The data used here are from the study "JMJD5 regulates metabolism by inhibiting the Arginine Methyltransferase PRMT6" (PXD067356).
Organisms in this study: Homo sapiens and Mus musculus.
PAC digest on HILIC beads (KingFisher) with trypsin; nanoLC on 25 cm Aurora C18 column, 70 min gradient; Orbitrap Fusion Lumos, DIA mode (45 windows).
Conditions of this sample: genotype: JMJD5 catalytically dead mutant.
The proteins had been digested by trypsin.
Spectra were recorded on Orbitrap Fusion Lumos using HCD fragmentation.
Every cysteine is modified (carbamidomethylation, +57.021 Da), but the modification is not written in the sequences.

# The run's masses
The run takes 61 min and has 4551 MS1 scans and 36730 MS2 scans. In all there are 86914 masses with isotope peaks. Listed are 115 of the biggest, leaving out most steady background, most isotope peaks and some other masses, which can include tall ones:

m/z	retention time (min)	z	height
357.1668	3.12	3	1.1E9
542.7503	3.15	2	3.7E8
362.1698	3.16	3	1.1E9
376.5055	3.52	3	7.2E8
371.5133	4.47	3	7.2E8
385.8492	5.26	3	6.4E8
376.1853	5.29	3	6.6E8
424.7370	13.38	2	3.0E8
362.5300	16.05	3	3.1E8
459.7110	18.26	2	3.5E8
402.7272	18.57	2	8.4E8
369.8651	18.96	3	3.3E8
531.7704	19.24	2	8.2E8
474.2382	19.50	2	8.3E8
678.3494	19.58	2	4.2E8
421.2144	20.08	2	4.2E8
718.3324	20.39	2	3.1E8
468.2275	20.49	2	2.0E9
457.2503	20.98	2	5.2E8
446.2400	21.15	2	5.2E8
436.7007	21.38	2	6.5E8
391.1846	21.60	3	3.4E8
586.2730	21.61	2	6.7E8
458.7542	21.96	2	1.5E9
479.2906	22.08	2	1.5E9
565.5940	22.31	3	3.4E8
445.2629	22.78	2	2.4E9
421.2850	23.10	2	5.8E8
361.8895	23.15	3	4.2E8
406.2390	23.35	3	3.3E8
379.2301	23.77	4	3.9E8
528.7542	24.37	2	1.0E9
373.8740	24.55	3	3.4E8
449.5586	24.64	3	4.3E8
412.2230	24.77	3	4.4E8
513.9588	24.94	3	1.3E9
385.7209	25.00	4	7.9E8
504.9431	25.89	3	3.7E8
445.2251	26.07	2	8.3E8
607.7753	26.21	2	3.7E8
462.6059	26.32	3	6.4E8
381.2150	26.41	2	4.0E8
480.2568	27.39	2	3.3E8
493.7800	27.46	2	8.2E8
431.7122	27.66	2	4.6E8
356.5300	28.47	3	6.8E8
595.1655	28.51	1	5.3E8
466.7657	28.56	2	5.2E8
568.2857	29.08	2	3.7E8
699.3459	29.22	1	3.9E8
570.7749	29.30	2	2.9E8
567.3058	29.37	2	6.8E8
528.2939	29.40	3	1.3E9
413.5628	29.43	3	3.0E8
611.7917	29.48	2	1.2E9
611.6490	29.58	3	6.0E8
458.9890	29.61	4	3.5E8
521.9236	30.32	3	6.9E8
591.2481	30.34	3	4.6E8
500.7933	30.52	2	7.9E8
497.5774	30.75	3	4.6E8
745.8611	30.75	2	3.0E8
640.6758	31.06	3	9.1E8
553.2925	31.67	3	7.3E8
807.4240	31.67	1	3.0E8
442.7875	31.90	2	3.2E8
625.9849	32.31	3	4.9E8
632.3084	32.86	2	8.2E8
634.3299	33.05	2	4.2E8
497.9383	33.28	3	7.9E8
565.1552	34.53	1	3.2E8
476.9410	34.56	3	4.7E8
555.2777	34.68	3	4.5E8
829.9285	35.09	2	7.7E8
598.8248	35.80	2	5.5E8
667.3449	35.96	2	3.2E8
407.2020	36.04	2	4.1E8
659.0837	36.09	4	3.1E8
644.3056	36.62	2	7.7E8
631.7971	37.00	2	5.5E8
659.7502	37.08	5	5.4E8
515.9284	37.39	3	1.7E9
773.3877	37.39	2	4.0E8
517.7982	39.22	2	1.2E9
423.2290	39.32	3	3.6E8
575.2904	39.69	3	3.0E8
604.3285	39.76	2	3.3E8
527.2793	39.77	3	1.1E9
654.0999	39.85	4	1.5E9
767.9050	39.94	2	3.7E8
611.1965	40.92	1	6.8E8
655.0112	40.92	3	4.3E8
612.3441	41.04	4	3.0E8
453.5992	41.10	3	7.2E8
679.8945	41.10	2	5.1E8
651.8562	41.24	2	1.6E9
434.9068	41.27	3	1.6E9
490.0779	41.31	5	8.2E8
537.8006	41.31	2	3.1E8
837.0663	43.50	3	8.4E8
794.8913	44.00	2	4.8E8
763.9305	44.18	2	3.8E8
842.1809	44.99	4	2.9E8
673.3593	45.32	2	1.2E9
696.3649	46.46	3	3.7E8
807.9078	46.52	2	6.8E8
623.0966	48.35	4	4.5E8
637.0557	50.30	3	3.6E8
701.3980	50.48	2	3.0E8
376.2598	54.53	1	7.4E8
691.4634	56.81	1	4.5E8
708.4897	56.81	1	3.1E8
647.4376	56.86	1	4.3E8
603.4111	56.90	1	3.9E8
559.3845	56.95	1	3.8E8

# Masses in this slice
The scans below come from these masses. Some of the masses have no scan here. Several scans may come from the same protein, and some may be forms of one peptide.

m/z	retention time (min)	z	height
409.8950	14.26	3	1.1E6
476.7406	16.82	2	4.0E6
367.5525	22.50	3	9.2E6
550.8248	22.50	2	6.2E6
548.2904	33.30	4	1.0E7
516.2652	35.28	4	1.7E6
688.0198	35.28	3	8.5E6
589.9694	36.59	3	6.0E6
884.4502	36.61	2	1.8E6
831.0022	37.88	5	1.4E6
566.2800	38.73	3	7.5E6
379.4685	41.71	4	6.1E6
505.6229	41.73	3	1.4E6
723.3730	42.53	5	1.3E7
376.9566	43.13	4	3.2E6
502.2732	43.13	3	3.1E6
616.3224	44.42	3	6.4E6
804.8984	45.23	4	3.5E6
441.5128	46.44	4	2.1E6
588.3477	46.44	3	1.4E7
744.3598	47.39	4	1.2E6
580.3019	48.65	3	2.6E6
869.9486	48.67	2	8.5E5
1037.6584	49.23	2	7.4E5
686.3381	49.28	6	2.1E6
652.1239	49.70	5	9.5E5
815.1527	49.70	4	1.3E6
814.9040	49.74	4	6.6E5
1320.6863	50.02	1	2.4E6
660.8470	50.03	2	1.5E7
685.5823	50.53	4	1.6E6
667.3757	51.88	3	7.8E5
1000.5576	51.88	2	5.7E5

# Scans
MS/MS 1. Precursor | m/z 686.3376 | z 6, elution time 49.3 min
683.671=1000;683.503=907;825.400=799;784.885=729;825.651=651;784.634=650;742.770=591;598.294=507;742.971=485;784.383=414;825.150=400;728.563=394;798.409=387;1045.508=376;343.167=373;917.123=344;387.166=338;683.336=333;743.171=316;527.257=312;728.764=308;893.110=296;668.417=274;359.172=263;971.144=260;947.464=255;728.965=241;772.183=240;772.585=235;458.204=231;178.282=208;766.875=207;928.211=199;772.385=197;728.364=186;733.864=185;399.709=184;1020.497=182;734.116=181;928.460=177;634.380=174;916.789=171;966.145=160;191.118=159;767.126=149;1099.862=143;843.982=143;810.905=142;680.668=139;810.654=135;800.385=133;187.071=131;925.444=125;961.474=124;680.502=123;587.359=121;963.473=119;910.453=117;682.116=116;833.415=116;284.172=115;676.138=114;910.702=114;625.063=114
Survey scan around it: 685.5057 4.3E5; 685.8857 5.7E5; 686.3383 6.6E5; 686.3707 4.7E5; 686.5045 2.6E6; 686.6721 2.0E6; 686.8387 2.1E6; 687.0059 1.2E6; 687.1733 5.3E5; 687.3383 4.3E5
Peak identities:
284.17  y2
527.26  y4
598.29  y5
343.17  y6²⁺
798.41  y7
399.71  y7²⁺
961.47  y8
728.36  y18³⁺
925.44  y23³⁺
187.07  b2
387.17  b4-H2O
458.20  b5-H2O
800.39  b14-H2O²⁺
683.34  p-H2O⁶⁺
683.50  p-NH3⁶⁺
683.67  p-NH3⁶⁺ iso1
Sequences that fit:
- EGAFAYVHHLTLYDLEARGFVRPFCMAYISADQHK (90%)
From: Guanine nucleotide exchange protein SMCR8 (SMCR8, Q8TEV9)

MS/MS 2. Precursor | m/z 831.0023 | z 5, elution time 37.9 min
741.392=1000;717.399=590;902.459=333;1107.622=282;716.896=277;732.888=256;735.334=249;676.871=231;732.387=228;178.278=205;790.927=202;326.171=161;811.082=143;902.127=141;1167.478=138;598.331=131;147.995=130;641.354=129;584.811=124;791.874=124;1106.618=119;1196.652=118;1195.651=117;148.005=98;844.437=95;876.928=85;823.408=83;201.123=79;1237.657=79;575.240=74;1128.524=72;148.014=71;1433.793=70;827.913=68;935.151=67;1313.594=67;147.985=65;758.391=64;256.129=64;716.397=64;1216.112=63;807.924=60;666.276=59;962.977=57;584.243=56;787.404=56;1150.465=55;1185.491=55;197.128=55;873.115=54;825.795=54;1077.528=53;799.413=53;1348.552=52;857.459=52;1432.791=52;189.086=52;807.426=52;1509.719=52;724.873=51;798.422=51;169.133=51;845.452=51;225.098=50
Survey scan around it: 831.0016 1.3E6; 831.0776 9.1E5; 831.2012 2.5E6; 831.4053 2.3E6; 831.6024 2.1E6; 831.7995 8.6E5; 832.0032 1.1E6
Peak identities:
857.46  y7
1195.65  y11
598.33  y11²⁺
807.43  y15²⁺
758.39  y21³⁺
787.40  y22³⁺
1216.11  y23²⁺
811.08  y23³⁺
873.12  y25³⁺
902.13  y26³⁺
935.15  y27³⁺
189.09  b2
1185.49  b11
1348.55  b12
798.42  y15-H2O²⁺
1167.48  b11-H2O
807.92  y15²⁺ iso1
902.46  y26³⁺ iso1
1196.65  y11 iso1
Sequences that fit:
- TSLDNYSDTTSYVSSVASTSSDRIPSAYPAGLSSDRHKK (90%)
From: Guanine nucleotide exchange protein SMCR8 (SMCR8, Q8TEV9)

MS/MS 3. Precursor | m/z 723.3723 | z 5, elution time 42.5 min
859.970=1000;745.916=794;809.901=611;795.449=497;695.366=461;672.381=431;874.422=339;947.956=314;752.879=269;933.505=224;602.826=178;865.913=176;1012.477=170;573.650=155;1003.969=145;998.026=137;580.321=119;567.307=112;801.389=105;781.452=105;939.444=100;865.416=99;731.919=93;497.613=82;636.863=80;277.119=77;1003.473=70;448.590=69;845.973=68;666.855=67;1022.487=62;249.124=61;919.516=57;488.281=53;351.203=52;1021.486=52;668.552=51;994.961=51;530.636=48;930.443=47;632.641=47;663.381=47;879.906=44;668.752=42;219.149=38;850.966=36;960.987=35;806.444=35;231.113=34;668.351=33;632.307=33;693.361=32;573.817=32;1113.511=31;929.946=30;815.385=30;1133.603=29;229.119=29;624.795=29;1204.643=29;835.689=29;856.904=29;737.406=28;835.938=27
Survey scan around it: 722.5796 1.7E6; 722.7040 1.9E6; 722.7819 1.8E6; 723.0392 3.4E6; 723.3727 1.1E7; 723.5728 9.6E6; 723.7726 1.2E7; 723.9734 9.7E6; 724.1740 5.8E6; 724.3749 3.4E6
Peak identities:
351.20  y3
663.38  y6
1133.60  y11
567.31  y11²⁺
1204.64  y12
602.83  y12²⁺
666.86  y13²⁺
695.37  y14²⁺
752.88  y15²⁺
809.90  y16²⁺
874.42  y17²⁺
947.96  y18²⁺
632.31  y18³⁺
1012.48  y19²⁺
229.12  b2
580.32  b10²⁺
636.86  b11²⁺
672.38  b12²⁺
448.59  b12³⁺
745.92  b13²⁺
497.61  b13³⁺
795.45  b14²⁺
530.64  b14³⁺
859.97  b15²⁺
573.65  b15³⁺
933.51  b16²⁺
998.03  b17²⁺
801.39  y16-NH3²⁺
865.42  y17-H2O²⁺
865.91  y17-NH3²⁺
939.44  y18-NH3²⁺
1003.47  y19-H2O²⁺
1003.97  y19-NH3²⁺
737.41  b13-NH3²⁺
850.97  b15-H2O²⁺
249.12  int(EF-CO)
277.12  int(EF)
632.64  y18³⁺ iso1
Sequences that fit:
- EVRLVPGRHDIAFVEFENDGQAGAARDALQGFK (98%)
From: U2 small nuclear ribonucleoprotein B'' (SNRPB2, P08579)

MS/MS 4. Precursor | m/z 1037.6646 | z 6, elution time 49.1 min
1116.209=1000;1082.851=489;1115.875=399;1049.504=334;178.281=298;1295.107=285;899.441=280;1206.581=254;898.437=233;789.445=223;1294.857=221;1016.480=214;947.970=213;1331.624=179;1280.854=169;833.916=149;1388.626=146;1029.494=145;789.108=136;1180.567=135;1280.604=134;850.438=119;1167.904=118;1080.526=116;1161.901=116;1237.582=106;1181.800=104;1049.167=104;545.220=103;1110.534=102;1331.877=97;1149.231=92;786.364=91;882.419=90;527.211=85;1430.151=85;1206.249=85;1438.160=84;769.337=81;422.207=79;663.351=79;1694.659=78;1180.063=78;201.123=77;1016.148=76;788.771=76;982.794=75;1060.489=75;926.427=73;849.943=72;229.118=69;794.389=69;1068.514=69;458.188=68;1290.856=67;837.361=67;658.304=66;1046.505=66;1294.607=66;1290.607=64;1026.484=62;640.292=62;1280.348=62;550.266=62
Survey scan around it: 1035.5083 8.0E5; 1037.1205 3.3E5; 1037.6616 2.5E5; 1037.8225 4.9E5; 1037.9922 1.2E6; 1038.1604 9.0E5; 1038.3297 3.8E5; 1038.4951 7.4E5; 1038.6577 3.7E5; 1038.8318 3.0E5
Peak identities: no assignments
Sequences that fit: not identified

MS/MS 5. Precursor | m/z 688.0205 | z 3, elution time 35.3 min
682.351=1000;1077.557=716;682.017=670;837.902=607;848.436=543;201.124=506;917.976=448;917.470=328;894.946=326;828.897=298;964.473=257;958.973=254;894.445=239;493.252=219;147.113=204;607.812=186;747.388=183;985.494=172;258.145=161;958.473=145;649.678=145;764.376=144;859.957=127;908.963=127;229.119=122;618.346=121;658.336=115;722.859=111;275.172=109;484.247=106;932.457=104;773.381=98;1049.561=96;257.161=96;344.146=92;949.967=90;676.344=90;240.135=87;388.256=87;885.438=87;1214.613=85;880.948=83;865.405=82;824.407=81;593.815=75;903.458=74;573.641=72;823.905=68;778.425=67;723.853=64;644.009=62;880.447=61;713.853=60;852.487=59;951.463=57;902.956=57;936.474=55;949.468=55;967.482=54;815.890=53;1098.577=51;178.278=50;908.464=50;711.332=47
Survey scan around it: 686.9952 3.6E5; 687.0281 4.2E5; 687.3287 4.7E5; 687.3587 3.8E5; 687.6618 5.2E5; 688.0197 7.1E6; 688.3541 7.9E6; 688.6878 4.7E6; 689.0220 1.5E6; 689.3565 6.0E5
Peak identities:
147.11  y1
275.17  y2
388.26  y3
618.35  y5
747.39  y6
848.44  y7
985.49  y8
493.25  y8²⁺
1098.58  y9
778.43  y13²⁺
859.96  y14²⁺
573.64  y14³⁺
917.47  y15²⁺
649.68  y16³⁺
229.12  b2
344.15  b3
865.41  b7
964.47  b8
1077.56  b9
1214.61  b10
607.81  b10²⁺
658.34  b11²⁺
722.86  b12²⁺
773.38  b13²⁺
837.90  b14²⁺
894.45  b15²⁺
958.47  b16²⁺
257.16  y2-H2O
258.15  y2-NH3
967.48  y8-H2O
484.25  y8-H2O²⁺
908.46  y15-H2O²⁺
908.96  y15-NH3²⁺
713.85  b12-H2O²⁺
764.38  b13-H2O²⁺
828.90  b14-H2O²⁺
885.44  b15-H2O²⁺
949.47  b16-H2O²⁺
949.97  b16-NH3²⁺
201.12  a2
936.47  a8
1049.56  a9
682.02  p-H2O³⁺
682.35  p-NH3³⁺
894.95  b15²⁺ iso1
917.98  y15²⁺ iso1
958.97  b16²⁺ iso1
Sequences that fit:
- DLDYTRTVLHTETEIQK (99%)
From: Guanine nucleotide exchange protein SMCR8 (SMCR8, Q8TEV9)

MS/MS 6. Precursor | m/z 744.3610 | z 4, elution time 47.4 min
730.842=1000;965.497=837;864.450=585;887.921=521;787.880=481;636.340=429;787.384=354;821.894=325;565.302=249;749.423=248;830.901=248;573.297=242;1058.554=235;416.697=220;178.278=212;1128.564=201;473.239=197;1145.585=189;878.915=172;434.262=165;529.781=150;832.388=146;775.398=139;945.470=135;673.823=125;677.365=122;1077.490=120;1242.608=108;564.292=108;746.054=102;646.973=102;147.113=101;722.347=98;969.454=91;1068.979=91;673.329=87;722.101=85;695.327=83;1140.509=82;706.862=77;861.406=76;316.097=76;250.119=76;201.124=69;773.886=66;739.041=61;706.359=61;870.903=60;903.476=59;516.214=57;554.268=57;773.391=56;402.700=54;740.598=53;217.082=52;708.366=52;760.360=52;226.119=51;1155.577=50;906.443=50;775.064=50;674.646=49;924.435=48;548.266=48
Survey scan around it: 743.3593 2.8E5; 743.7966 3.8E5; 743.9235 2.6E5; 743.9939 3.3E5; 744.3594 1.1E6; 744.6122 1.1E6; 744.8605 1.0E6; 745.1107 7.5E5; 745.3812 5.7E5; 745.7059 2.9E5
Peak identities: no assignments
Sequences that fit: no confident match

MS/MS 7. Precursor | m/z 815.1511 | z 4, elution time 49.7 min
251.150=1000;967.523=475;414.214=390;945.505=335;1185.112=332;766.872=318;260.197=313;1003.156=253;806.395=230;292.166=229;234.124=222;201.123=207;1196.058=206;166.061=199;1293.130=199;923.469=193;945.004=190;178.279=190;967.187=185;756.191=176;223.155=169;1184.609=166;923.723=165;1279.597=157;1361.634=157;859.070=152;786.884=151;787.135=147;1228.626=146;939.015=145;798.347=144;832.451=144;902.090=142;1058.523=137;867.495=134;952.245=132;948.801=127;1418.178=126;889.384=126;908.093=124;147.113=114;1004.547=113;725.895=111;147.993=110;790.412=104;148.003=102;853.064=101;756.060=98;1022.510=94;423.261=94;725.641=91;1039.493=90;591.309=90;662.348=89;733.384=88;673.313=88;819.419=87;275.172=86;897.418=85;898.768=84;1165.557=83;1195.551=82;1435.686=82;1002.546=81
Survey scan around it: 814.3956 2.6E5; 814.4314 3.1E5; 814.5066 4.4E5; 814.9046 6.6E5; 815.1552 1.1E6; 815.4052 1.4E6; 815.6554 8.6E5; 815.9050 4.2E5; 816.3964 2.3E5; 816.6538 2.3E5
Peak identities: no assignments
Sequences that fit: no peptide assigned

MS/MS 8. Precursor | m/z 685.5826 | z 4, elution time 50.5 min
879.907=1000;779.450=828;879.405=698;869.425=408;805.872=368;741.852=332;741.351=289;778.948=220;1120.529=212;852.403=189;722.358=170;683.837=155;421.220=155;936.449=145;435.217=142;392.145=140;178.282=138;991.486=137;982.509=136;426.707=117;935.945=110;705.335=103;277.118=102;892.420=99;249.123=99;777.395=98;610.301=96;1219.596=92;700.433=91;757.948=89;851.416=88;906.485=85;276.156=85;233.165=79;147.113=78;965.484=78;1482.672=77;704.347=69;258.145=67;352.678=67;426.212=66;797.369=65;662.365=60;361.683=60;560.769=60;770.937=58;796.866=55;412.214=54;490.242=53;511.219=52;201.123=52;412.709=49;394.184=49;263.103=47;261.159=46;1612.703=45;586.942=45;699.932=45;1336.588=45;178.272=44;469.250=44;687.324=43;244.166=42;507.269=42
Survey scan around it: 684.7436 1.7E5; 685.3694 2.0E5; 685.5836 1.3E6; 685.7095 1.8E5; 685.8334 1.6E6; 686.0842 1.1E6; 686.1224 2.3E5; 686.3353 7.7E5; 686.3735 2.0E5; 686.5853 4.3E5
Peak identities:
147.11  y1
276.16  y2
662.37  y5
777.40  y6
892.42  y7
991.49  y8
1120.53  y9
560.77  y9²⁺
1219.60  y10
610.30  y10²⁺
683.84  y11²⁺
741.35  y12²⁺
805.87  y13²⁺
879.41  y14²⁺
935.95  y15²⁺
394.18  b3
507.27  b4
722.36  b6
361.68  b6²⁺
869.43  b7
435.22  b7²⁺
982.51  b8
687.32  b11²⁺
258.15  y2-H2O
796.87  y13-H2O²⁺
490.24  b4-NH3
704.35  b6-H2O
705.34  b6-NH3
352.68  b6-H2O²⁺
851.42  b7-H2O
852.40  b7-NH3
426.21  b7-H2O²⁺
426.71  b7-NH3²⁺
965.48  b8-NH3
233.17  int(FL-CO)
249.12  int(FE-CO)
261.16  int(FL)
263.10  int(DF)
277.12  int(FE)
392.15  int(FED)
741.85  y12²⁺ iso1
797.37  y13-H2O²⁺ iso1
879.91  y14²⁺ iso1
936.45  y15²⁺ iso1
Sequences that fit:
- QQHITNFLFEDFVEVDDRMVEK (99%)
From: Guanine nucleotide exchange protein SMCR8 (SMCR8, Q8TEV9)

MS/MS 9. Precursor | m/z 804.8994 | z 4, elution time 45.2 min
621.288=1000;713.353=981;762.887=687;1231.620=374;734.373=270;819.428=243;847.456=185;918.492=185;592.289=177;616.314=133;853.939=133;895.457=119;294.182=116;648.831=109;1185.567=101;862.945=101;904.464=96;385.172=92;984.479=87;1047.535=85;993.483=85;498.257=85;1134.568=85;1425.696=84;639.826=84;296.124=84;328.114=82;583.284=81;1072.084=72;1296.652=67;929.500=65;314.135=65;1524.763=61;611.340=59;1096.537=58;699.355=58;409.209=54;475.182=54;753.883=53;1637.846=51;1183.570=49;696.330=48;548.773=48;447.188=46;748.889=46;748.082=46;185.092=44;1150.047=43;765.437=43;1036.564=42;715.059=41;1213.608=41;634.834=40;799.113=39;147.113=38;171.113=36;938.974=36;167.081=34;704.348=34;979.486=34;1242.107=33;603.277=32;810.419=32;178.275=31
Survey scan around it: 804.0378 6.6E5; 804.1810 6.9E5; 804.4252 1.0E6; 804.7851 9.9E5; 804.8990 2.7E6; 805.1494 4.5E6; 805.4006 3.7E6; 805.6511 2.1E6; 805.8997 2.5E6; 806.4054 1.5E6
Peak identities:
147.11  y1
294.18  y2
409.21  y3
621.29  y5
734.37  y6
847.46  y7
918.49  y8
1047.54  y9
1134.57  y10
1231.62  y11
616.31  y11²⁺
696.33  y12²⁺
171.11  b2
765.44  b7
1096.54  b10
548.77  b10²⁺
1183.57  b11
592.29  b11²⁺
1296.65  b12
648.83  b12²⁺
1425.70  b13
713.35  b13²⁺
1524.76  b14
762.89  b14²⁺
1637.85  b15
819.43  b15²⁺
862.95  b16²⁺
993.48  b18²⁺
1150.05  b21²⁺
1185.57  b22²⁺
1242.11  b23²⁺
603.28  y5-H2O
1213.61  y11-H2O
583.28  b11-H2O²⁺
639.83  b12-H2O²⁺
704.35  b13-H2O²⁺
753.88  b14-H2O²⁺
810.42  b15-H2O²⁺
853.94  b16-H2O²⁺
904.46  b17-H2O²⁺
984.48  b18-H2O²⁺
167.08  int(PS-H2O)
185.09  int(PS)
296.12  int(PSE-H2O)
314.14  int(PSE)
328.11  int(PDD)
385.17  int(PSEA)
475.18  int(PDDF)
498.26  int(PSEAL)
611.34  int(PSEALI)
Sequences that fit:
- AVSHRTISEDSIEVLSTCPSEALIPDDFK (99%)
From: Guanine nucleotide exchange protein SMCR8 (SMCR8, Q8TEV9)

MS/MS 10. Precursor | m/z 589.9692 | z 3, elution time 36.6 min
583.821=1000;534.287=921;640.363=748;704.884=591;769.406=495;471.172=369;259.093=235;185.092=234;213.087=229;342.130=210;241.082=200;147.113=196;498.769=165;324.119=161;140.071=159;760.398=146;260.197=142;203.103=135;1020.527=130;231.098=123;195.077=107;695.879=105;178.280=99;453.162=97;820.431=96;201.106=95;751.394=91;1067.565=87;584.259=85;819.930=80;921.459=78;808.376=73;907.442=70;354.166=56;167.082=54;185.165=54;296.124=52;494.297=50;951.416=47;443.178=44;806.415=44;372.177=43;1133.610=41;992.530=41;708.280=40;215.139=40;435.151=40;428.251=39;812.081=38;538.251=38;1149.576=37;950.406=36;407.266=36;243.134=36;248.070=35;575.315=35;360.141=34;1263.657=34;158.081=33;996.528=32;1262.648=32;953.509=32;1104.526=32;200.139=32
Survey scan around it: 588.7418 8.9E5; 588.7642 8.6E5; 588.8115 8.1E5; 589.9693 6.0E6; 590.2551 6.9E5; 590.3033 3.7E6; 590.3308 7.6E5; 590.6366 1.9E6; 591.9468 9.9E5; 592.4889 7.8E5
Peak identities:
147.11  y1
260.20  y2
407.27  y3
494.30  y4
996.53  y8
498.77  y8²⁺
1067.57  y9
534.29  y9²⁺
583.82  y10²⁺
640.36  y11²⁺
704.88  y12²⁺
769.41  y13²⁺
819.93  y14²⁺
231.10  b2
360.14  b3
695.88  y12-H2O²⁺
760.40  y13-H2O²⁺
213.09  b2-H2O
342.13  b3-H2O
471.17  b4-H2O
584.26  b5-H2O
203.10  a2
215.14  int(EL-CO)
241.08  int(EE-H2O)
243.13  int(EL)
259.09  int(EE)
354.17  int(EEL-H2O)
372.18  int(EEL)
820.43  y14²⁺ iso1
Sequences that fit:
- ETEELVASRQMSFLK (99%)
From: Guanine nucleotide exchange protein SMCR8 (SMCR8, Q8TEV9)

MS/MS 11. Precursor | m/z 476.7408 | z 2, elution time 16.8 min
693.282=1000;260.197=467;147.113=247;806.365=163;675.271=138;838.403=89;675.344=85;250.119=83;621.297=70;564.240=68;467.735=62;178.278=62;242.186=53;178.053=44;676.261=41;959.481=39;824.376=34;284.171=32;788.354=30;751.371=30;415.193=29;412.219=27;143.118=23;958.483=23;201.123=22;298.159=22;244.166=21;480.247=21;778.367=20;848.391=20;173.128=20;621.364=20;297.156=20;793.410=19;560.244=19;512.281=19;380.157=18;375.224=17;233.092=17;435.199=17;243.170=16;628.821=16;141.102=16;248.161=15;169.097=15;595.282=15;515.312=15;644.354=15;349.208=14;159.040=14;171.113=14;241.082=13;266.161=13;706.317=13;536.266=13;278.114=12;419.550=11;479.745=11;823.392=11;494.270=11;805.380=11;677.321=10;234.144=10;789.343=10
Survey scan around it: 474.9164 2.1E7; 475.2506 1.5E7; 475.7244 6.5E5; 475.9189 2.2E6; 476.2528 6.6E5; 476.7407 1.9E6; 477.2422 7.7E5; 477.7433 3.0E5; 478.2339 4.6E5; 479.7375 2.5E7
Peak identities:
147.11  y1
260.20  y2
375.22  y3
412.22  y6²⁺
415.19  b3
693.28  b5
806.37  b6
242.19  y2-H2O
243.17  y2-NH3
241.08  b2-H2O
560.24  b4-H2O
675.27  b5-H2O
676.26  b5-NH3
788.35  b6-H2O
789.34  b6-NH3
778.37  a6
467.74  p-H2O²⁺
435.20  int(RYD)
564.24  int(ERYD)
Sequences that fit:
- EERYDLK (99%)
From: ATP-dependent RNA helicase DHX30 (DHX30, Q7L2E3)

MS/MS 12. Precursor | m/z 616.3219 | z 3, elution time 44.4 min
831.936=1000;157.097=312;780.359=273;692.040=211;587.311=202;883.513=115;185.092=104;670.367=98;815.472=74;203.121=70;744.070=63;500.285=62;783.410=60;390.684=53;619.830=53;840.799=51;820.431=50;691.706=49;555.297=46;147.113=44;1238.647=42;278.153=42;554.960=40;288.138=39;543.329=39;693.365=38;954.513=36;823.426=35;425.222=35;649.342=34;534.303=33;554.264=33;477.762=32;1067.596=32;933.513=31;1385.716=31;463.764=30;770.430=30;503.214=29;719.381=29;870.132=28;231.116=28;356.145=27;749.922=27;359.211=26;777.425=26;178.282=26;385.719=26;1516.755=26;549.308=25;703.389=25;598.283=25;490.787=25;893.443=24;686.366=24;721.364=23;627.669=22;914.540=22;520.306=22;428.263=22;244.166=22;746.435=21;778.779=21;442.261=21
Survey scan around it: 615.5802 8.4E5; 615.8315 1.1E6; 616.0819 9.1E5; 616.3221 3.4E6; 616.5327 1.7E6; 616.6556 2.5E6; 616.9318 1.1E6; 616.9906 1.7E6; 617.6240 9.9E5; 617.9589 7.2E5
Peak identities:
147.11  y1
278.15  y2
425.22  y3
554.26  y4
780.36  y6
390.68  y6²⁺
893.44  y7
719.38  y11²⁺
783.41  y12²⁺
831.94  y13²⁺
554.96  y13³⁺
587.31  y14³⁺
185.09  b2
954.51  b8
477.76  b8²⁺
1067.60  b9
534.30  b9²⁺
823.43  y13-NH3²⁺
157.10  a2
356.15  int(PEE)
503.21  int(PEEF)
770.43  int(PQLRQF)
555.30  y13³⁺ iso1
Sequences that fit:
- SPPQLRQFLPEEFMK (99%)
From: Protein DENND6A (DENND6A, Q8IWF6)

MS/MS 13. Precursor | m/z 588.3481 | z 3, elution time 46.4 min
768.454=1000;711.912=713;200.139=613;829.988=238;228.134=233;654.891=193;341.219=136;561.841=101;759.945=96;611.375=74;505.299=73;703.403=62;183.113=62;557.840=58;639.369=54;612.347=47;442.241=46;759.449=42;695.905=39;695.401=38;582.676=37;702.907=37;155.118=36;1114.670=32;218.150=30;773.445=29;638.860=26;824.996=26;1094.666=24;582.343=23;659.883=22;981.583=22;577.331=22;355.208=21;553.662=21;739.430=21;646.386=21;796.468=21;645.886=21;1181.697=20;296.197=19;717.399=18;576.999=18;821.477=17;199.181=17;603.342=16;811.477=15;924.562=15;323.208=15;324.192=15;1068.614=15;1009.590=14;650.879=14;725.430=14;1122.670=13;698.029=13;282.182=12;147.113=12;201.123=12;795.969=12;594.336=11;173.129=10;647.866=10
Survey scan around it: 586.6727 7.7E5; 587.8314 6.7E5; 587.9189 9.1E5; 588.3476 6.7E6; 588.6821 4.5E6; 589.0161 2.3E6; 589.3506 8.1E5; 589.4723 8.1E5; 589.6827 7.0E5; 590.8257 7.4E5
Peak identities:
147.11  y1
218.15  y2
355.21  y3
442.24  y4
612.35  y6
725.43  y7
796.47  y8
1009.59  y10
505.30  y10²⁺
1122.67  y11
561.84  y11²⁺
611.38  y12²⁺
654.89  y13²⁺
711.91  y14²⁺
768.45  y15²⁺
825.00  y16²⁺
228.13  b2
341.22  b3
773.45  b15²⁺
201.12  y2-NH3
594.34  y6-H2O
645.89  y13-H2O²⁺
702.91  y14-H2O²⁺
703.40  y14-NH3²⁺
759.45  y15-H2O²⁺
759.95  y15-NH3²⁺
323.21  b3-H2O
324.19  b3-NH3
695.91  b14-H2O²⁺
200.14  a2
582.34  p-H2O³⁺
582.68  p-NH3³⁺
646.39  y13-H2O²⁺ iso1
Sequences that fit:
- NLLNSVIGRALGISHAK (99%)
From: ATP-dependent RNA helicase DHX30 (DHX30, Q7L2E3)

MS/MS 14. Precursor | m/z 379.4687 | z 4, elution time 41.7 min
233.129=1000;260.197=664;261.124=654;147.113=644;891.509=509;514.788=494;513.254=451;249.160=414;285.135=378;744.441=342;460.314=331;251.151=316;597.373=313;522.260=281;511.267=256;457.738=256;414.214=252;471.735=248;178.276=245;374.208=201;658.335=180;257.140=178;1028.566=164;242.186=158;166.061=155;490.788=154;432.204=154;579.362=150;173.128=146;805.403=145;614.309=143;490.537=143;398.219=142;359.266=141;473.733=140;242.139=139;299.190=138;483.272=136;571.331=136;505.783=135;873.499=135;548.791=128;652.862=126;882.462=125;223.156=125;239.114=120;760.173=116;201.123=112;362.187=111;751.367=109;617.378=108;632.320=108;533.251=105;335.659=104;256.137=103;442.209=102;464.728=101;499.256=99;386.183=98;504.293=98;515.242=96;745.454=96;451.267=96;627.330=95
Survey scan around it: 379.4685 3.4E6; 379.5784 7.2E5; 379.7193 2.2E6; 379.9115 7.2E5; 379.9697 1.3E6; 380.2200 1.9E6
Peak identities:
147.11  y1
260.20  y2
359.27  y3
460.31  y4
597.37  y5
299.19  y5²⁺
744.44  y6
891.51  y7
1028.57  y8
514.79  y8²⁺
571.33  y9²⁺
652.86  y10²⁺
374.21  b3
242.19  y2-H2O
579.36  y5-H2O
873.50  y7-H2O
505.78  y8-H2O²⁺
386.18  int(FHT)
398.22  int(IHF)
414.21  int(YIH)
432.20  int(HFF)
451.27  int(HTVL)
511.27  int(PYIH)
533.25  int(FFHT)
658.34  int(PYIHF)
805.40  int(PYIHFF)
Sequences that fit:
- LPYIHFFHTVLK (99%)
From: Protein DENND6A (DENND6A, Q8IWF6)

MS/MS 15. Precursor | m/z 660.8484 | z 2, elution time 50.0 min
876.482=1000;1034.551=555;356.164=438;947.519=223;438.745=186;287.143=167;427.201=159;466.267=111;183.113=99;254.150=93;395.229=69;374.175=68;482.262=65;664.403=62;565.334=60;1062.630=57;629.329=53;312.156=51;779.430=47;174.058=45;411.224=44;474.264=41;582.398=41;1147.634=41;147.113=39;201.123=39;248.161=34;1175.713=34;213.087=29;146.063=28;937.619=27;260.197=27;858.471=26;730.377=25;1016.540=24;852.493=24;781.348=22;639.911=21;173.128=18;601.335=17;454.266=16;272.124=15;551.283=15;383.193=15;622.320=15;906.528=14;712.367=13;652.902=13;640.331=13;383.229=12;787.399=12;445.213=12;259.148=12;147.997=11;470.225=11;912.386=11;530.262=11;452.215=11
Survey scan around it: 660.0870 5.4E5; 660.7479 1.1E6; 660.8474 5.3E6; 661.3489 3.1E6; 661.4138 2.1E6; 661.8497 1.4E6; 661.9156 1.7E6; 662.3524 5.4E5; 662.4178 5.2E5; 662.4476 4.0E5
Peak identities:
147.11  y1
248.16  y2
395.23  y3
466.27  y4
565.33  y5
664.40  y6
779.43  y7
876.48  y8
438.75  y8²⁺
947.52  y9
474.26  y9²⁺
1034.55  y10
1147.63  y11
174.06  b1
287.14  b2
374.18  b3
445.21  b4
858.47  y8-H2O
1016.54  y10-H2O
356.16  b3-H2O
427.20  b4-H2O
146.06  a1
259.15  a2
173.13  int(IS-CO)
183.11  int(IS-H2O)
201.12  int(IS)
213.09  int(PD)
312.16  int(PDV)
383.19  int(APDV)
411.22  int(PDVV)
482.26  int(PDVVA)
629.33  int(PDVVAF)
Sequences that fit:
- [+42.0106]-MISAPDVVAFTK (99%)
From: Guanine nucleotide exchange protein SMCR8 (SMCR8, Q8TEV9)

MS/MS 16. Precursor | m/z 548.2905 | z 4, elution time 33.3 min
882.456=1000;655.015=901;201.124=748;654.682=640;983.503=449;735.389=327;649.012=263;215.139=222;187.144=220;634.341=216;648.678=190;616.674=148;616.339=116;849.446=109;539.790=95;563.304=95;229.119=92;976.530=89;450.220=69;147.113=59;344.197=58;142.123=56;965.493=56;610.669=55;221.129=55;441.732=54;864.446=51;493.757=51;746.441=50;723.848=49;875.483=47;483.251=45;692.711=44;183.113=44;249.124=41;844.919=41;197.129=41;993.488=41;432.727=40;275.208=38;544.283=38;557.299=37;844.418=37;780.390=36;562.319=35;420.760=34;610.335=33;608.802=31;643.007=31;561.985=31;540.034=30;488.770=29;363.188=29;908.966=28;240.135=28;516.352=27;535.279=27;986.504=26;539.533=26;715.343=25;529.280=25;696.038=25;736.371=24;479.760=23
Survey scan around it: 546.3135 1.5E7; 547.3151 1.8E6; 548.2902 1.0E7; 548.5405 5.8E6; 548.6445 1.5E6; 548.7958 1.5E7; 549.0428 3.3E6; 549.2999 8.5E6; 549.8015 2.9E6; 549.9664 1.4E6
Against scan 5, this peptide measures about 128.09 Da heavier. The peaks in common include that scan's b2 and y1. Moved by the same mass, divided by the ion's charge: that scan's y3 to 516.35 (y4 here), y5 to 746.44 (y6 here), y6 to 875.48 (y7 here), y7 to 976.53 (y8 here), y8²⁺ to 557.30 (y9²⁺ here).
Peak identities:
147.11  y1
275.21  y2
516.35  y4
746.44  y6
875.48  y7
976.53  y8
488.77  y8²⁺
557.30  y9²⁺
561.99  y14³⁺
616.34  y15³⁺
654.68  y16³⁺
229.12  b2
479.76  y8-H2O²⁺
201.12  a2
562.32  y14³⁺ iso1
616.67  y15³⁺ iso1
655.02  y16³⁺ iso1
Sequences that fit:
- DLDYTRTVLHTETEIQKK (99%)
From: Guanine nucleotide exchange protein SMCR8 (SMCR8, Q8TEV9)
Apparently also in the isolation window: ITFTALSSEK [z=2] - b2 215.14, y3 363.19, y4 450.22, y5 563.30, y6 634.34, y7 735.39, y8 882.46, y9 983.50

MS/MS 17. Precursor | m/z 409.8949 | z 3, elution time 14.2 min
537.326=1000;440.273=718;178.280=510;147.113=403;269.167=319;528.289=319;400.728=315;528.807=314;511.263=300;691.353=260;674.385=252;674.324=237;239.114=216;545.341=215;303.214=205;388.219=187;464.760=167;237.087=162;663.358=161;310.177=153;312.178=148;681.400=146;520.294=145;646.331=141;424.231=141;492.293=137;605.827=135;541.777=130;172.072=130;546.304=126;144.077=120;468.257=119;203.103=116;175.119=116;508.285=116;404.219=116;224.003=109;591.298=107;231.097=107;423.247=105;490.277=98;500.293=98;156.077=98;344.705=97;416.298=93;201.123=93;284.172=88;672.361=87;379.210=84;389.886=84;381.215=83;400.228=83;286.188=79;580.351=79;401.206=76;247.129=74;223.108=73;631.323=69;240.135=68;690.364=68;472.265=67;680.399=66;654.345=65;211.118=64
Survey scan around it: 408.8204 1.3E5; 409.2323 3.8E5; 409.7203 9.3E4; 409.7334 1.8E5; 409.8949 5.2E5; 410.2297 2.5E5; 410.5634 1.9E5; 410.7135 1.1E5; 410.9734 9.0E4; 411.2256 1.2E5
Peak identities:
147.11  y1
303.21  y2
440.27  y3
537.33  y4
269.17  y4²⁺
472.27  y7²⁺
528.81  y8²⁺
172.07  b1
528.29  b4
691.35  b5
286.19  y2-NH3
520.29  y4-NH3
423.25  b3-H2O
424.23  b3-NH3
511.26  b4-NH3
674.32  b5-NH3
144.08  a1
500.29  a4
663.36  a5
404.22  p-NH3³⁺
Sequences that fit:
- [+43.0058]-QIRSYPHRK (90%)
From: Guanine nucleotide exchange protein SMCR8 (SMCR8, Q8TEV9)

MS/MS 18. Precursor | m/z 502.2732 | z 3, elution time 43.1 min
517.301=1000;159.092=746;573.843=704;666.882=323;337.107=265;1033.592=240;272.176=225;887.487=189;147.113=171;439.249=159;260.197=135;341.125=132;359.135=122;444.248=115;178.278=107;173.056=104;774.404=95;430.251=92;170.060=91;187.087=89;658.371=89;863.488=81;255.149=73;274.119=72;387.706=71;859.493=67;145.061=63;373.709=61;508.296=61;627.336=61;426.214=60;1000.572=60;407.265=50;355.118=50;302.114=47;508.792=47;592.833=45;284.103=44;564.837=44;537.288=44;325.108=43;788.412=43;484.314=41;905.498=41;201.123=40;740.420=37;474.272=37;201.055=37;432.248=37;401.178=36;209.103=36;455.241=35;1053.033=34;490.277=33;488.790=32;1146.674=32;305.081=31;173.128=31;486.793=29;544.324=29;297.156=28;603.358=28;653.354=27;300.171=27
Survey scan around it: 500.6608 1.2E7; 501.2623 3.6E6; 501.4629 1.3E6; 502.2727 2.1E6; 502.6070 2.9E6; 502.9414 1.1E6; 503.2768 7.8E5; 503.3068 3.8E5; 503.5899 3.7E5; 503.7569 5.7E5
Peak identities:
147.11  y1
260.20  y2
407.27  y3
544.32  y4
863.49  y6
432.25  y6²⁺
488.79  y7²⁺
1033.59  y8
517.30  y8²⁺
1146.67  y9
573.84  y9²⁺
666.88  y10²⁺
173.06  b2
359.14  b3
508.79  y8-NH3²⁺
658.37  y10-NH3²⁺
341.13  b3-H2O
145.06  a2
272.18  int(WI-CO)
274.12  int(DW-CO)
300.17  int(WI)
302.11  int(DW)
490.28  int(GLYR)
159.09  Imm-W
Sequences that fit:
- GDWIGLYRHFLK (99%)
From: Protein DENND6A (DENND6A, Q8IWF6)

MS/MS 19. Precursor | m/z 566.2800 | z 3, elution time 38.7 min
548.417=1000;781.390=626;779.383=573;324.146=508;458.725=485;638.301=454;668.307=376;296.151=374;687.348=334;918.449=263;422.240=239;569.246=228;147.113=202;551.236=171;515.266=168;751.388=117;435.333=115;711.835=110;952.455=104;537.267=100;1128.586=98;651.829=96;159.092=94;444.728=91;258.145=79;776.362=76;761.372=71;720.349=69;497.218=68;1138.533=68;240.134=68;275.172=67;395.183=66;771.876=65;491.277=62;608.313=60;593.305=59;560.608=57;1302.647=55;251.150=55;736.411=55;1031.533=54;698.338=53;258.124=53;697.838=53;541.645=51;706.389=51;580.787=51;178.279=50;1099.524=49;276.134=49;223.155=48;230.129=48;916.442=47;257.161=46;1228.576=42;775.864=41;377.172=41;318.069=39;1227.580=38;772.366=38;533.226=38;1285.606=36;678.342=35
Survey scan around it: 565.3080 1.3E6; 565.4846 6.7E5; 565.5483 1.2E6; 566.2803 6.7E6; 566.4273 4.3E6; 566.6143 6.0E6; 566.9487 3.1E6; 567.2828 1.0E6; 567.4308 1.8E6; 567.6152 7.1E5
Peak identities:
147.11  y1
275.17  y2
422.24  y3
537.27  y4
668.31  y5
781.39  y6
918.45  y7
1031.53  y8
1128.59  y9
608.31  y10²⁺
1302.65  y11
651.83  y11²⁺
687.35  y12²⁺
324.15  b2
395.18  b3
569.25  b5
779.38  b7
916.44  b8
458.73  b8²⁺
515.27  b9²⁺
580.79  b10²⁺
638.30  b11²⁺
711.84  b12²⁺
775.86  b13²⁺
257.16  y2-H2O
258.15  y2-NH3
678.34  y12-H2O²⁺
771.88  y13-NH3²⁺
377.17  b3-H2O
551.24  b5-H2O
761.37  b7-H2O
296.15  a2
751.39  a7
560.61  p-NH3³⁺
223.16  int(LH-CO)
230.13  int(WA-CO)
251.15  int(LH)
258.12  int(WA)
276.13  int(FQ)
497.22  int(HIMD)
159.09  Imm-W
776.36  b13²⁺ iso1
Sequences that fit:
- HWASSPLHIMDFQK (99%)
From: Guanine nucleotide exchange protein SMCR8 (SMCR8, Q8TEV9)

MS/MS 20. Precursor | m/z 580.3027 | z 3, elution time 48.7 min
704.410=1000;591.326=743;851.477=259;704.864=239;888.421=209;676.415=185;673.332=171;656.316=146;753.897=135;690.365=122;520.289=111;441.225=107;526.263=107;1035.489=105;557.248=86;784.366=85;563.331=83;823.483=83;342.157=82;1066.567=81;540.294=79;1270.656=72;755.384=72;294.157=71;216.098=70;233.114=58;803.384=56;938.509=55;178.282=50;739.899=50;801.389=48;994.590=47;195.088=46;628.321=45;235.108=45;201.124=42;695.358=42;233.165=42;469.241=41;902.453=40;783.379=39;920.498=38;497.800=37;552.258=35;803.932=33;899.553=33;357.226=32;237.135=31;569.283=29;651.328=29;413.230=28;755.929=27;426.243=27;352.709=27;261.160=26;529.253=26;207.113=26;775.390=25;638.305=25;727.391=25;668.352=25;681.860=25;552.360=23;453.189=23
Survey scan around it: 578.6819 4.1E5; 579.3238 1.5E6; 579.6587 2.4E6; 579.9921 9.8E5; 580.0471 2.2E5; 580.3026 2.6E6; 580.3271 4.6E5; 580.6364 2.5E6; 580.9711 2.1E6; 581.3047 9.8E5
Peak identities:
233.11  y2
469.24  y4
526.26  y5
673.33  y6
801.39  y7
888.42  y8
1035.49  y9
357.23  b3
520.29  b4
591.33  b5
704.41  b6
352.71  b6²⁺
851.48  b7
426.24  b7²⁺
938.51  b8
1066.57  b9
1270.66  b11
753.90  b13²⁺
783.38  y7-H2O
784.37  y7-NH3
920.50  b8-H2O
695.36  b12-H2O²⁺
563.33  a5
676.42  a6
823.48  a7
195.09  int(GH)
201.12  int(SL)
207.11  int(YA-CO)
216.10  int(SQ)
233.17  int(LF-CO)
235.11  int(YA)
237.14  int(HV)
261.16  int(LF)
294.16  int(GHV)
342.16  int(FGH)
441.23  int(FGHV)
Sequences that fit:
- RSLYALFSQFGHVVD (99%)
From: U2 small nuclear ribonucleoprotein B'' (SNRPB2, P08579)

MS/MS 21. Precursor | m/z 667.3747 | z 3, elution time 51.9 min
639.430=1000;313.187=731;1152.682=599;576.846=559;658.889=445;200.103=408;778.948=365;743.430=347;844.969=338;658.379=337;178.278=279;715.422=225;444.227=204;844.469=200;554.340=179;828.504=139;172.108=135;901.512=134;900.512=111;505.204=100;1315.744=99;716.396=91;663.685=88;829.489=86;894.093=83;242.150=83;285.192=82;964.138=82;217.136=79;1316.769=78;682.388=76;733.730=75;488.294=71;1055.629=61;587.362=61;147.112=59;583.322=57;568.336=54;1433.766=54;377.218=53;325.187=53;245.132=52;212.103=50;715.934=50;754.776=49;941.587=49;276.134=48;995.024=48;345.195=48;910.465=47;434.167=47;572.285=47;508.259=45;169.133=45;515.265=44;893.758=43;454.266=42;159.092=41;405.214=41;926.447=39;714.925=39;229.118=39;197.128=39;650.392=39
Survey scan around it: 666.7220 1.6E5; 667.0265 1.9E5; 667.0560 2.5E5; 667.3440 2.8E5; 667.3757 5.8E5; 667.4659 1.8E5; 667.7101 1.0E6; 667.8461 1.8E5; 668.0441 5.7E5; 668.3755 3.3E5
Peak identities:
147.11  y1
488.29  y4
587.36  y5
715.42  y6
828.50  y7
941.59  y8
1055.63  y9
1152.68  y10
576.85  y10²⁺
1315.74  y11
658.38  y11²⁺
714.93  y12²⁺
743.43  y13²⁺
778.95  y14²⁺
844.47  y15²⁺
200.10  b2
313.19  b3
444.23  b4
515.27  b5
572.29  b6
568.34  y10-NH3²⁺
172.11  a2
285.19  a3
212.10  int(PN)
217.14  int(LM-CO)
242.15  int(IQ)
245.13  int(LM)
325.19  int(PNL)
405.21  int(AGLY)
844.97  y15²⁺ iso1
Sequences that fit:
- [+43.0058]-GVLMAGLYPNLIQVRQGK (90%)
From: ATP-dependent RNA helicase DHX30 (DHX30, Q7L2E3)

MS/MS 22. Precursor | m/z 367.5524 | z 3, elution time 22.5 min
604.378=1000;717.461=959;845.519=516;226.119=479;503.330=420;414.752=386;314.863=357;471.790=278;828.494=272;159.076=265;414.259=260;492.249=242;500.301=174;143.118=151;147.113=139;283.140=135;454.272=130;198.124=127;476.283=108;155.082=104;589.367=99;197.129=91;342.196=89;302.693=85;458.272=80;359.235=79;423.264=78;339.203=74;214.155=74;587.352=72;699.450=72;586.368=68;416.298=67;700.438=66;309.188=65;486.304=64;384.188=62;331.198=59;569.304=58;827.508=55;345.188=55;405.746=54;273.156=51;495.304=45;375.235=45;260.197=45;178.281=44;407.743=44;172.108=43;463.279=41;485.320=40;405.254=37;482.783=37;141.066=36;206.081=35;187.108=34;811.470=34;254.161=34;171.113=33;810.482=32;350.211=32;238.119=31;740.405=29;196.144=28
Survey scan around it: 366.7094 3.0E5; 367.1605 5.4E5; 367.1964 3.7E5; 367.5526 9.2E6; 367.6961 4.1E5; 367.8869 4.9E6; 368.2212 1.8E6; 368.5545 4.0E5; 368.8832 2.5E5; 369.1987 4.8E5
Peak identities:
147.11  y1
260.20  y2
416.30  y3
503.33  y4
604.38  y5
302.69  y5²⁺
717.46  y6
359.24  y6²⁺
845.52  y7
423.26  y7²⁺
471.79  y8²⁺
314.86  y8³⁺
500.30  y9²⁺
159.08  b2
384.19  b4
485.32  y4-H2O
486.30  y4-NH3
586.37  y5-H2O
587.35  y5-NH3
699.45  y6-H2O
700.44  y6-NH3
827.51  y7-H2O
828.49  y7-NH3
414.26  y7-H2O²⁺
414.75  y7-NH3²⁺
463.28  y8-NH3²⁺
141.07  b2-H2O
238.12  b3-H2O
155.08  int(GP)
198.12  int(PQ-CO)
226.12  int(PQ)
283.14  int(GPQ)
339.20  int(PQL)
345.19  int(TSR)
458.27  int(LTSR)
Sequences that fit:
- TGPQLTSRIK (99%)
From: Protein DENND6A (DENND6A, Q8IWF6)

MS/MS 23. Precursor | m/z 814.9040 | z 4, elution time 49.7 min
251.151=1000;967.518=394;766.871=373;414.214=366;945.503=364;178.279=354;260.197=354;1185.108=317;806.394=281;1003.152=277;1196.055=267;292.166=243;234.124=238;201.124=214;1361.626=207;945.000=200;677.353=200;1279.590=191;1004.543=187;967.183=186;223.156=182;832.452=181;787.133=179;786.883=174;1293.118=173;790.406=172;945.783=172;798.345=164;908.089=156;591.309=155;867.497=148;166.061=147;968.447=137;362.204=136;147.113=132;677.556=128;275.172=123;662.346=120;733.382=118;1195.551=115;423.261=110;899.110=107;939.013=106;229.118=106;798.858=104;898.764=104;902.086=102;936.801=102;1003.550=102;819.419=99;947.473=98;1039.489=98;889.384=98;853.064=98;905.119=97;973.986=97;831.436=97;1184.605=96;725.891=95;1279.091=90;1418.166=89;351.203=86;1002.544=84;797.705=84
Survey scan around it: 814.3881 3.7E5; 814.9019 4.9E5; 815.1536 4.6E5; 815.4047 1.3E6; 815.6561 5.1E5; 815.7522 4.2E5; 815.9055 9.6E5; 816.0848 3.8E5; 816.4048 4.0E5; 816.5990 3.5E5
Peak identities:
260.20  y2
423.26  y3
867.50  y7
945.00  y15²⁺
1184.61  y20²⁺
251.15  b2
414.21  b3
889.38  b7
798.86  b14²⁺
1195.55  b20²⁺
1004.54  y16-H2O²⁺
1279.09  b22-NH3²⁺
223.16  a2
945.50  y15²⁺ iso1
1196.06  b20²⁺ iso1
1279.59  b22-NH3²⁺ iso1
Sequences that fit:
- LHYMQESPGTSHPMLRFDYVPSFLYKI (90%)
From: Guanine nucleotide exchange protein SMCR8 (SMCR8, Q8TEV9)

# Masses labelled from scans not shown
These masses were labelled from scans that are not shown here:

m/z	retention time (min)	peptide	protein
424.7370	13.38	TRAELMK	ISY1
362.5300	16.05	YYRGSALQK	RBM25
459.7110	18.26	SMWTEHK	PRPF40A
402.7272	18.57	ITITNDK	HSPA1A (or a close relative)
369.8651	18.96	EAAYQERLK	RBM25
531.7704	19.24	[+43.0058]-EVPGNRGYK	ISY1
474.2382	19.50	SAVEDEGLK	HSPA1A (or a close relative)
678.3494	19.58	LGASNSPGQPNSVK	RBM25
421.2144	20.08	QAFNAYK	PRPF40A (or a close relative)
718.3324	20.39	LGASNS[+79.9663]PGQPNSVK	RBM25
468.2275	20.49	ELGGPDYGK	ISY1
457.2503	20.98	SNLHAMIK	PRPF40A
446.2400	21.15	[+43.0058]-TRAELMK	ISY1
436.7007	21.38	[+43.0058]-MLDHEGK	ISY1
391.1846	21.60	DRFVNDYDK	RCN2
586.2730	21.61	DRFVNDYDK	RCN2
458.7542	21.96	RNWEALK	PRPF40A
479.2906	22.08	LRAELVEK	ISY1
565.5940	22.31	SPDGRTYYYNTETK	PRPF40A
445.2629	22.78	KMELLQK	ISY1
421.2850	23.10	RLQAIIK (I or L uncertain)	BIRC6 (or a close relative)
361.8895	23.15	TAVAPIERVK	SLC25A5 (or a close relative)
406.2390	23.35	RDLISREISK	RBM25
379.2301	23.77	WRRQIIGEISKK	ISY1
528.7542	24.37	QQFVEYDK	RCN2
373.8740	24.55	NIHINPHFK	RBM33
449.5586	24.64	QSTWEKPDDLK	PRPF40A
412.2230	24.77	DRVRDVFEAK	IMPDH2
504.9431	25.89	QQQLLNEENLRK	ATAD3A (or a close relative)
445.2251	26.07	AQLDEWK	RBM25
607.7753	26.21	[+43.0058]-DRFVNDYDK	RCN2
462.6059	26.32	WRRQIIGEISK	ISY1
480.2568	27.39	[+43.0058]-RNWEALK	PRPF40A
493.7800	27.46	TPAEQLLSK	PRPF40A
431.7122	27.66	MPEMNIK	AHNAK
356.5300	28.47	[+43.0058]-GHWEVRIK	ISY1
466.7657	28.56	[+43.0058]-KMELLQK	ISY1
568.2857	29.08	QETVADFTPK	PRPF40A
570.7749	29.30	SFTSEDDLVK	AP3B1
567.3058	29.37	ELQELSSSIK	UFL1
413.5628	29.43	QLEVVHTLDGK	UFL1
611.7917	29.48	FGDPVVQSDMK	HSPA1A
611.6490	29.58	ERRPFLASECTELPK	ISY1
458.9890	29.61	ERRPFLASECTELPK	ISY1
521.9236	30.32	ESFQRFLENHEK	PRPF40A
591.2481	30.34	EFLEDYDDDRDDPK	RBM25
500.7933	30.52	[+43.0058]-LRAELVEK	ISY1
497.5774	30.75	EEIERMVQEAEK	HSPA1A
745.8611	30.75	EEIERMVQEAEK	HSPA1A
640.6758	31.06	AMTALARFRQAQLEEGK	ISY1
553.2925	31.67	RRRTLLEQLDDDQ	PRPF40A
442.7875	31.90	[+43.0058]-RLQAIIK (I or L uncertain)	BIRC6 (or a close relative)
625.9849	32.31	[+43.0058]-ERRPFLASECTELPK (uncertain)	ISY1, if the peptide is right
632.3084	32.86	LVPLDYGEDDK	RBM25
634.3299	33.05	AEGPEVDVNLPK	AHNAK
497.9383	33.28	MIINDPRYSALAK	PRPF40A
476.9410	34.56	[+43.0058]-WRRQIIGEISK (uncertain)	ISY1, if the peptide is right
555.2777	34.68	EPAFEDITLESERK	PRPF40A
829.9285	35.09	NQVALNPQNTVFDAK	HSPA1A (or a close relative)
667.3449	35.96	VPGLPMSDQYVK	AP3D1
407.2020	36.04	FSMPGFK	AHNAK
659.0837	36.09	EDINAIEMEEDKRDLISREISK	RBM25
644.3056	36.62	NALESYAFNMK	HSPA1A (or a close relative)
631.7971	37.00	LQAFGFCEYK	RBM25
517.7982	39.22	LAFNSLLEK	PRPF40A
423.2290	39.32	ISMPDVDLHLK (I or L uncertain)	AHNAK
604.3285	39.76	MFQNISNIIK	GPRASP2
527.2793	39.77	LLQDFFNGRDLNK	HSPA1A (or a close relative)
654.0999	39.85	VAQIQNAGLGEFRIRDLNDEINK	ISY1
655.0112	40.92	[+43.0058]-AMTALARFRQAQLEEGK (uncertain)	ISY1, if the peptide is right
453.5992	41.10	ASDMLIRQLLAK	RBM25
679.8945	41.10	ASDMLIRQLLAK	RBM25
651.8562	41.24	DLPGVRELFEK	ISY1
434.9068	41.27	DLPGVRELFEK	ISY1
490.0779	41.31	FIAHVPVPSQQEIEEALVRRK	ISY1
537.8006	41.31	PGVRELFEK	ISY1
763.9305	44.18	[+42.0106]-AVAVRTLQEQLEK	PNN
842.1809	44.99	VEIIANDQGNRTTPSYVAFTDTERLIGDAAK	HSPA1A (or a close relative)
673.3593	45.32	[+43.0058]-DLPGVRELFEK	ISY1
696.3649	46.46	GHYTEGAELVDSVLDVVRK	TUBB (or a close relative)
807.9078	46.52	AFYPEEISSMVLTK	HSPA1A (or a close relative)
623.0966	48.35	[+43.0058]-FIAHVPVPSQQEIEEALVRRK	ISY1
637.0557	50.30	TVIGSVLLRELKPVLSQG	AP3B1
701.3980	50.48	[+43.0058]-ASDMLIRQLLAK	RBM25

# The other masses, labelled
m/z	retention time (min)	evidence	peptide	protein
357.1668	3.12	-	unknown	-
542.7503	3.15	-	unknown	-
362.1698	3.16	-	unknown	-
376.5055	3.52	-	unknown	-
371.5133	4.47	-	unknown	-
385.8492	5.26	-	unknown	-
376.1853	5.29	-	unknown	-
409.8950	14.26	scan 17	[+43.0058]-QIRSYPHRK	SMCR8
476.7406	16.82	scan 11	EERYDLK	DHX30
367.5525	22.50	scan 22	TGPQLTSRIK	DENND6A
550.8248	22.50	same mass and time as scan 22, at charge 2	TGPQLTSRIK	DENND6A
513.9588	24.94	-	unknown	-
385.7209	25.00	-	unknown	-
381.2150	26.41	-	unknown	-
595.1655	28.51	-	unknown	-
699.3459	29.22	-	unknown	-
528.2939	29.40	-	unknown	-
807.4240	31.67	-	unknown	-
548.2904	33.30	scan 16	DLDYTRTVLHTETEIQKK	SMCR8
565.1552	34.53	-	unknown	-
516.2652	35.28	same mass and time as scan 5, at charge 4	DLDYTRTVLHTETEIQK	SMCR8
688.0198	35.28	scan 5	DLDYTRTVLHTETEIQK	SMCR8
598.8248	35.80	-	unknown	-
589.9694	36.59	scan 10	ETEELVASRQMSFLK	SMCR8
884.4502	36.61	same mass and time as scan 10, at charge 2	ETEELVASRQMSFLK	SMCR8
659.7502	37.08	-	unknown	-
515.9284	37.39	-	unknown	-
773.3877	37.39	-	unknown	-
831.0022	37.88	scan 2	TSLDNYSDTTSYVSSVASTSSDRIPSAYPAGLSSDRHKK	SMCR8
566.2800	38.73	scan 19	HWASSPLHIMDFQK	SMCR8
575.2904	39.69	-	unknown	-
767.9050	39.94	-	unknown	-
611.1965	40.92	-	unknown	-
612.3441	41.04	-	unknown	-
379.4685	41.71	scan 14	LPYIHFFHTVLK	DENND6A
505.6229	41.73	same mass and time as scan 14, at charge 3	LPYIHFFHTVLK	DENND6A
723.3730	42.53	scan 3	EVRLVPGRHDIAFVEFENDGQAGAARDALQGFK	SNRPB2
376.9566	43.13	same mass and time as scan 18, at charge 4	GDWIGLYRHFLK	DENND6A
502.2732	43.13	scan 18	GDWIGLYRHFLK	DENND6A
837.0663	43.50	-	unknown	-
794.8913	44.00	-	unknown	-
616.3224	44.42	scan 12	SPPQLRQFLPEEFMK	DENND6A
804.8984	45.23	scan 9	AVSHRTISEDSIEVLSTCPSEALIPDDFK	SMCR8
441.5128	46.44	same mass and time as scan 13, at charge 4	NLLNSVIGRALGISHAK	DHX30
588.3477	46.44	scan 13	NLLNSVIGRALGISHAK	DHX30
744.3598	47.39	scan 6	unknown	-
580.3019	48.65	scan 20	RSLYALFSQFGHVVD	SNRPB2
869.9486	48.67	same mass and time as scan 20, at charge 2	RSLYALFSQFGHVVD	SNRPB2
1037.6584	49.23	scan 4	unknown	-
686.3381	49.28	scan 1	EGAFAYVHHLTLYDLEARGFVRPFCMAYISADQHK	SMCR8
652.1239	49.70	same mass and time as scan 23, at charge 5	LHYMQESPGTSHPMLRFDYVPSFLYKI	SMCR8
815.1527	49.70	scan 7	unknown	-
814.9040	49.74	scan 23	LHYMQESPGTSHPMLRFDYVPSFLYKI	SMCR8
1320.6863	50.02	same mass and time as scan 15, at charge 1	[+42.0106]-MISAPDVVAFTK	SMCR8
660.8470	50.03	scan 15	[+42.0106]-MISAPDVVAFTK	SMCR8
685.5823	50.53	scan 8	QQHITNFLFEDFVEVDDRMVEK	SMCR8
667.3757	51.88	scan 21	[+43.0058]-GVLMAGLYPNLIQVRQGK	DHX30
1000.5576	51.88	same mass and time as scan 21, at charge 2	[+43.0058]-GVLMAGLYPNLIQVRQGK	DHX30
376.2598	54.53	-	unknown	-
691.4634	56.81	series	likely an ethoxylated polymer, in a series with steps of C2H4O	-
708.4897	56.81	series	likely an ethoxylated polymer, in a series with steps of C2H4O	-
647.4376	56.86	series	likely an ethoxylated polymer, in a series with steps of C2H4O	-
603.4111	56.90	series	likely an ethoxylated polymer, in a series with steps of C2H4O	-
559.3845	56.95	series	likely an ethoxylated polymer, in a series with steps of C2H4O	-

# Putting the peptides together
- Scans 1, 2, 5, 8, 9, 10, 15, 16, 17, 19 and 23: 11 peptides of Guanine nucleotide exchange protein SMCR8 (SMCR8, Q8TEV9). These scans cover residues 1-12, 130-164, 201-218, 252-260, 364-385, 506-534, 666-704, 766-779, 875-889 and 911-937 of its 937 residues.
- Scans 3 and 20: 2 peptides of U2 small nuclear ribonucleoprotein B'' (SNRPB2, P08579). These scans cover residues 25-39 and 179-211 of its 225 residues.
- Scans 11, 13 and 21: 3 peptides of ATP-dependent RNA helicase DHX30 (DHX30, Q7L2E3). These scans cover residues 55-71, 754-760 and 1017-1034 of its 1194 residues.
- Scans 12, 14, 18 and 22: 4 peptides of Protein DENND6A (DENND6A, Q8IWF6). These scans cover residues 179-190, 470-484 and 489-510 of its 608 residues.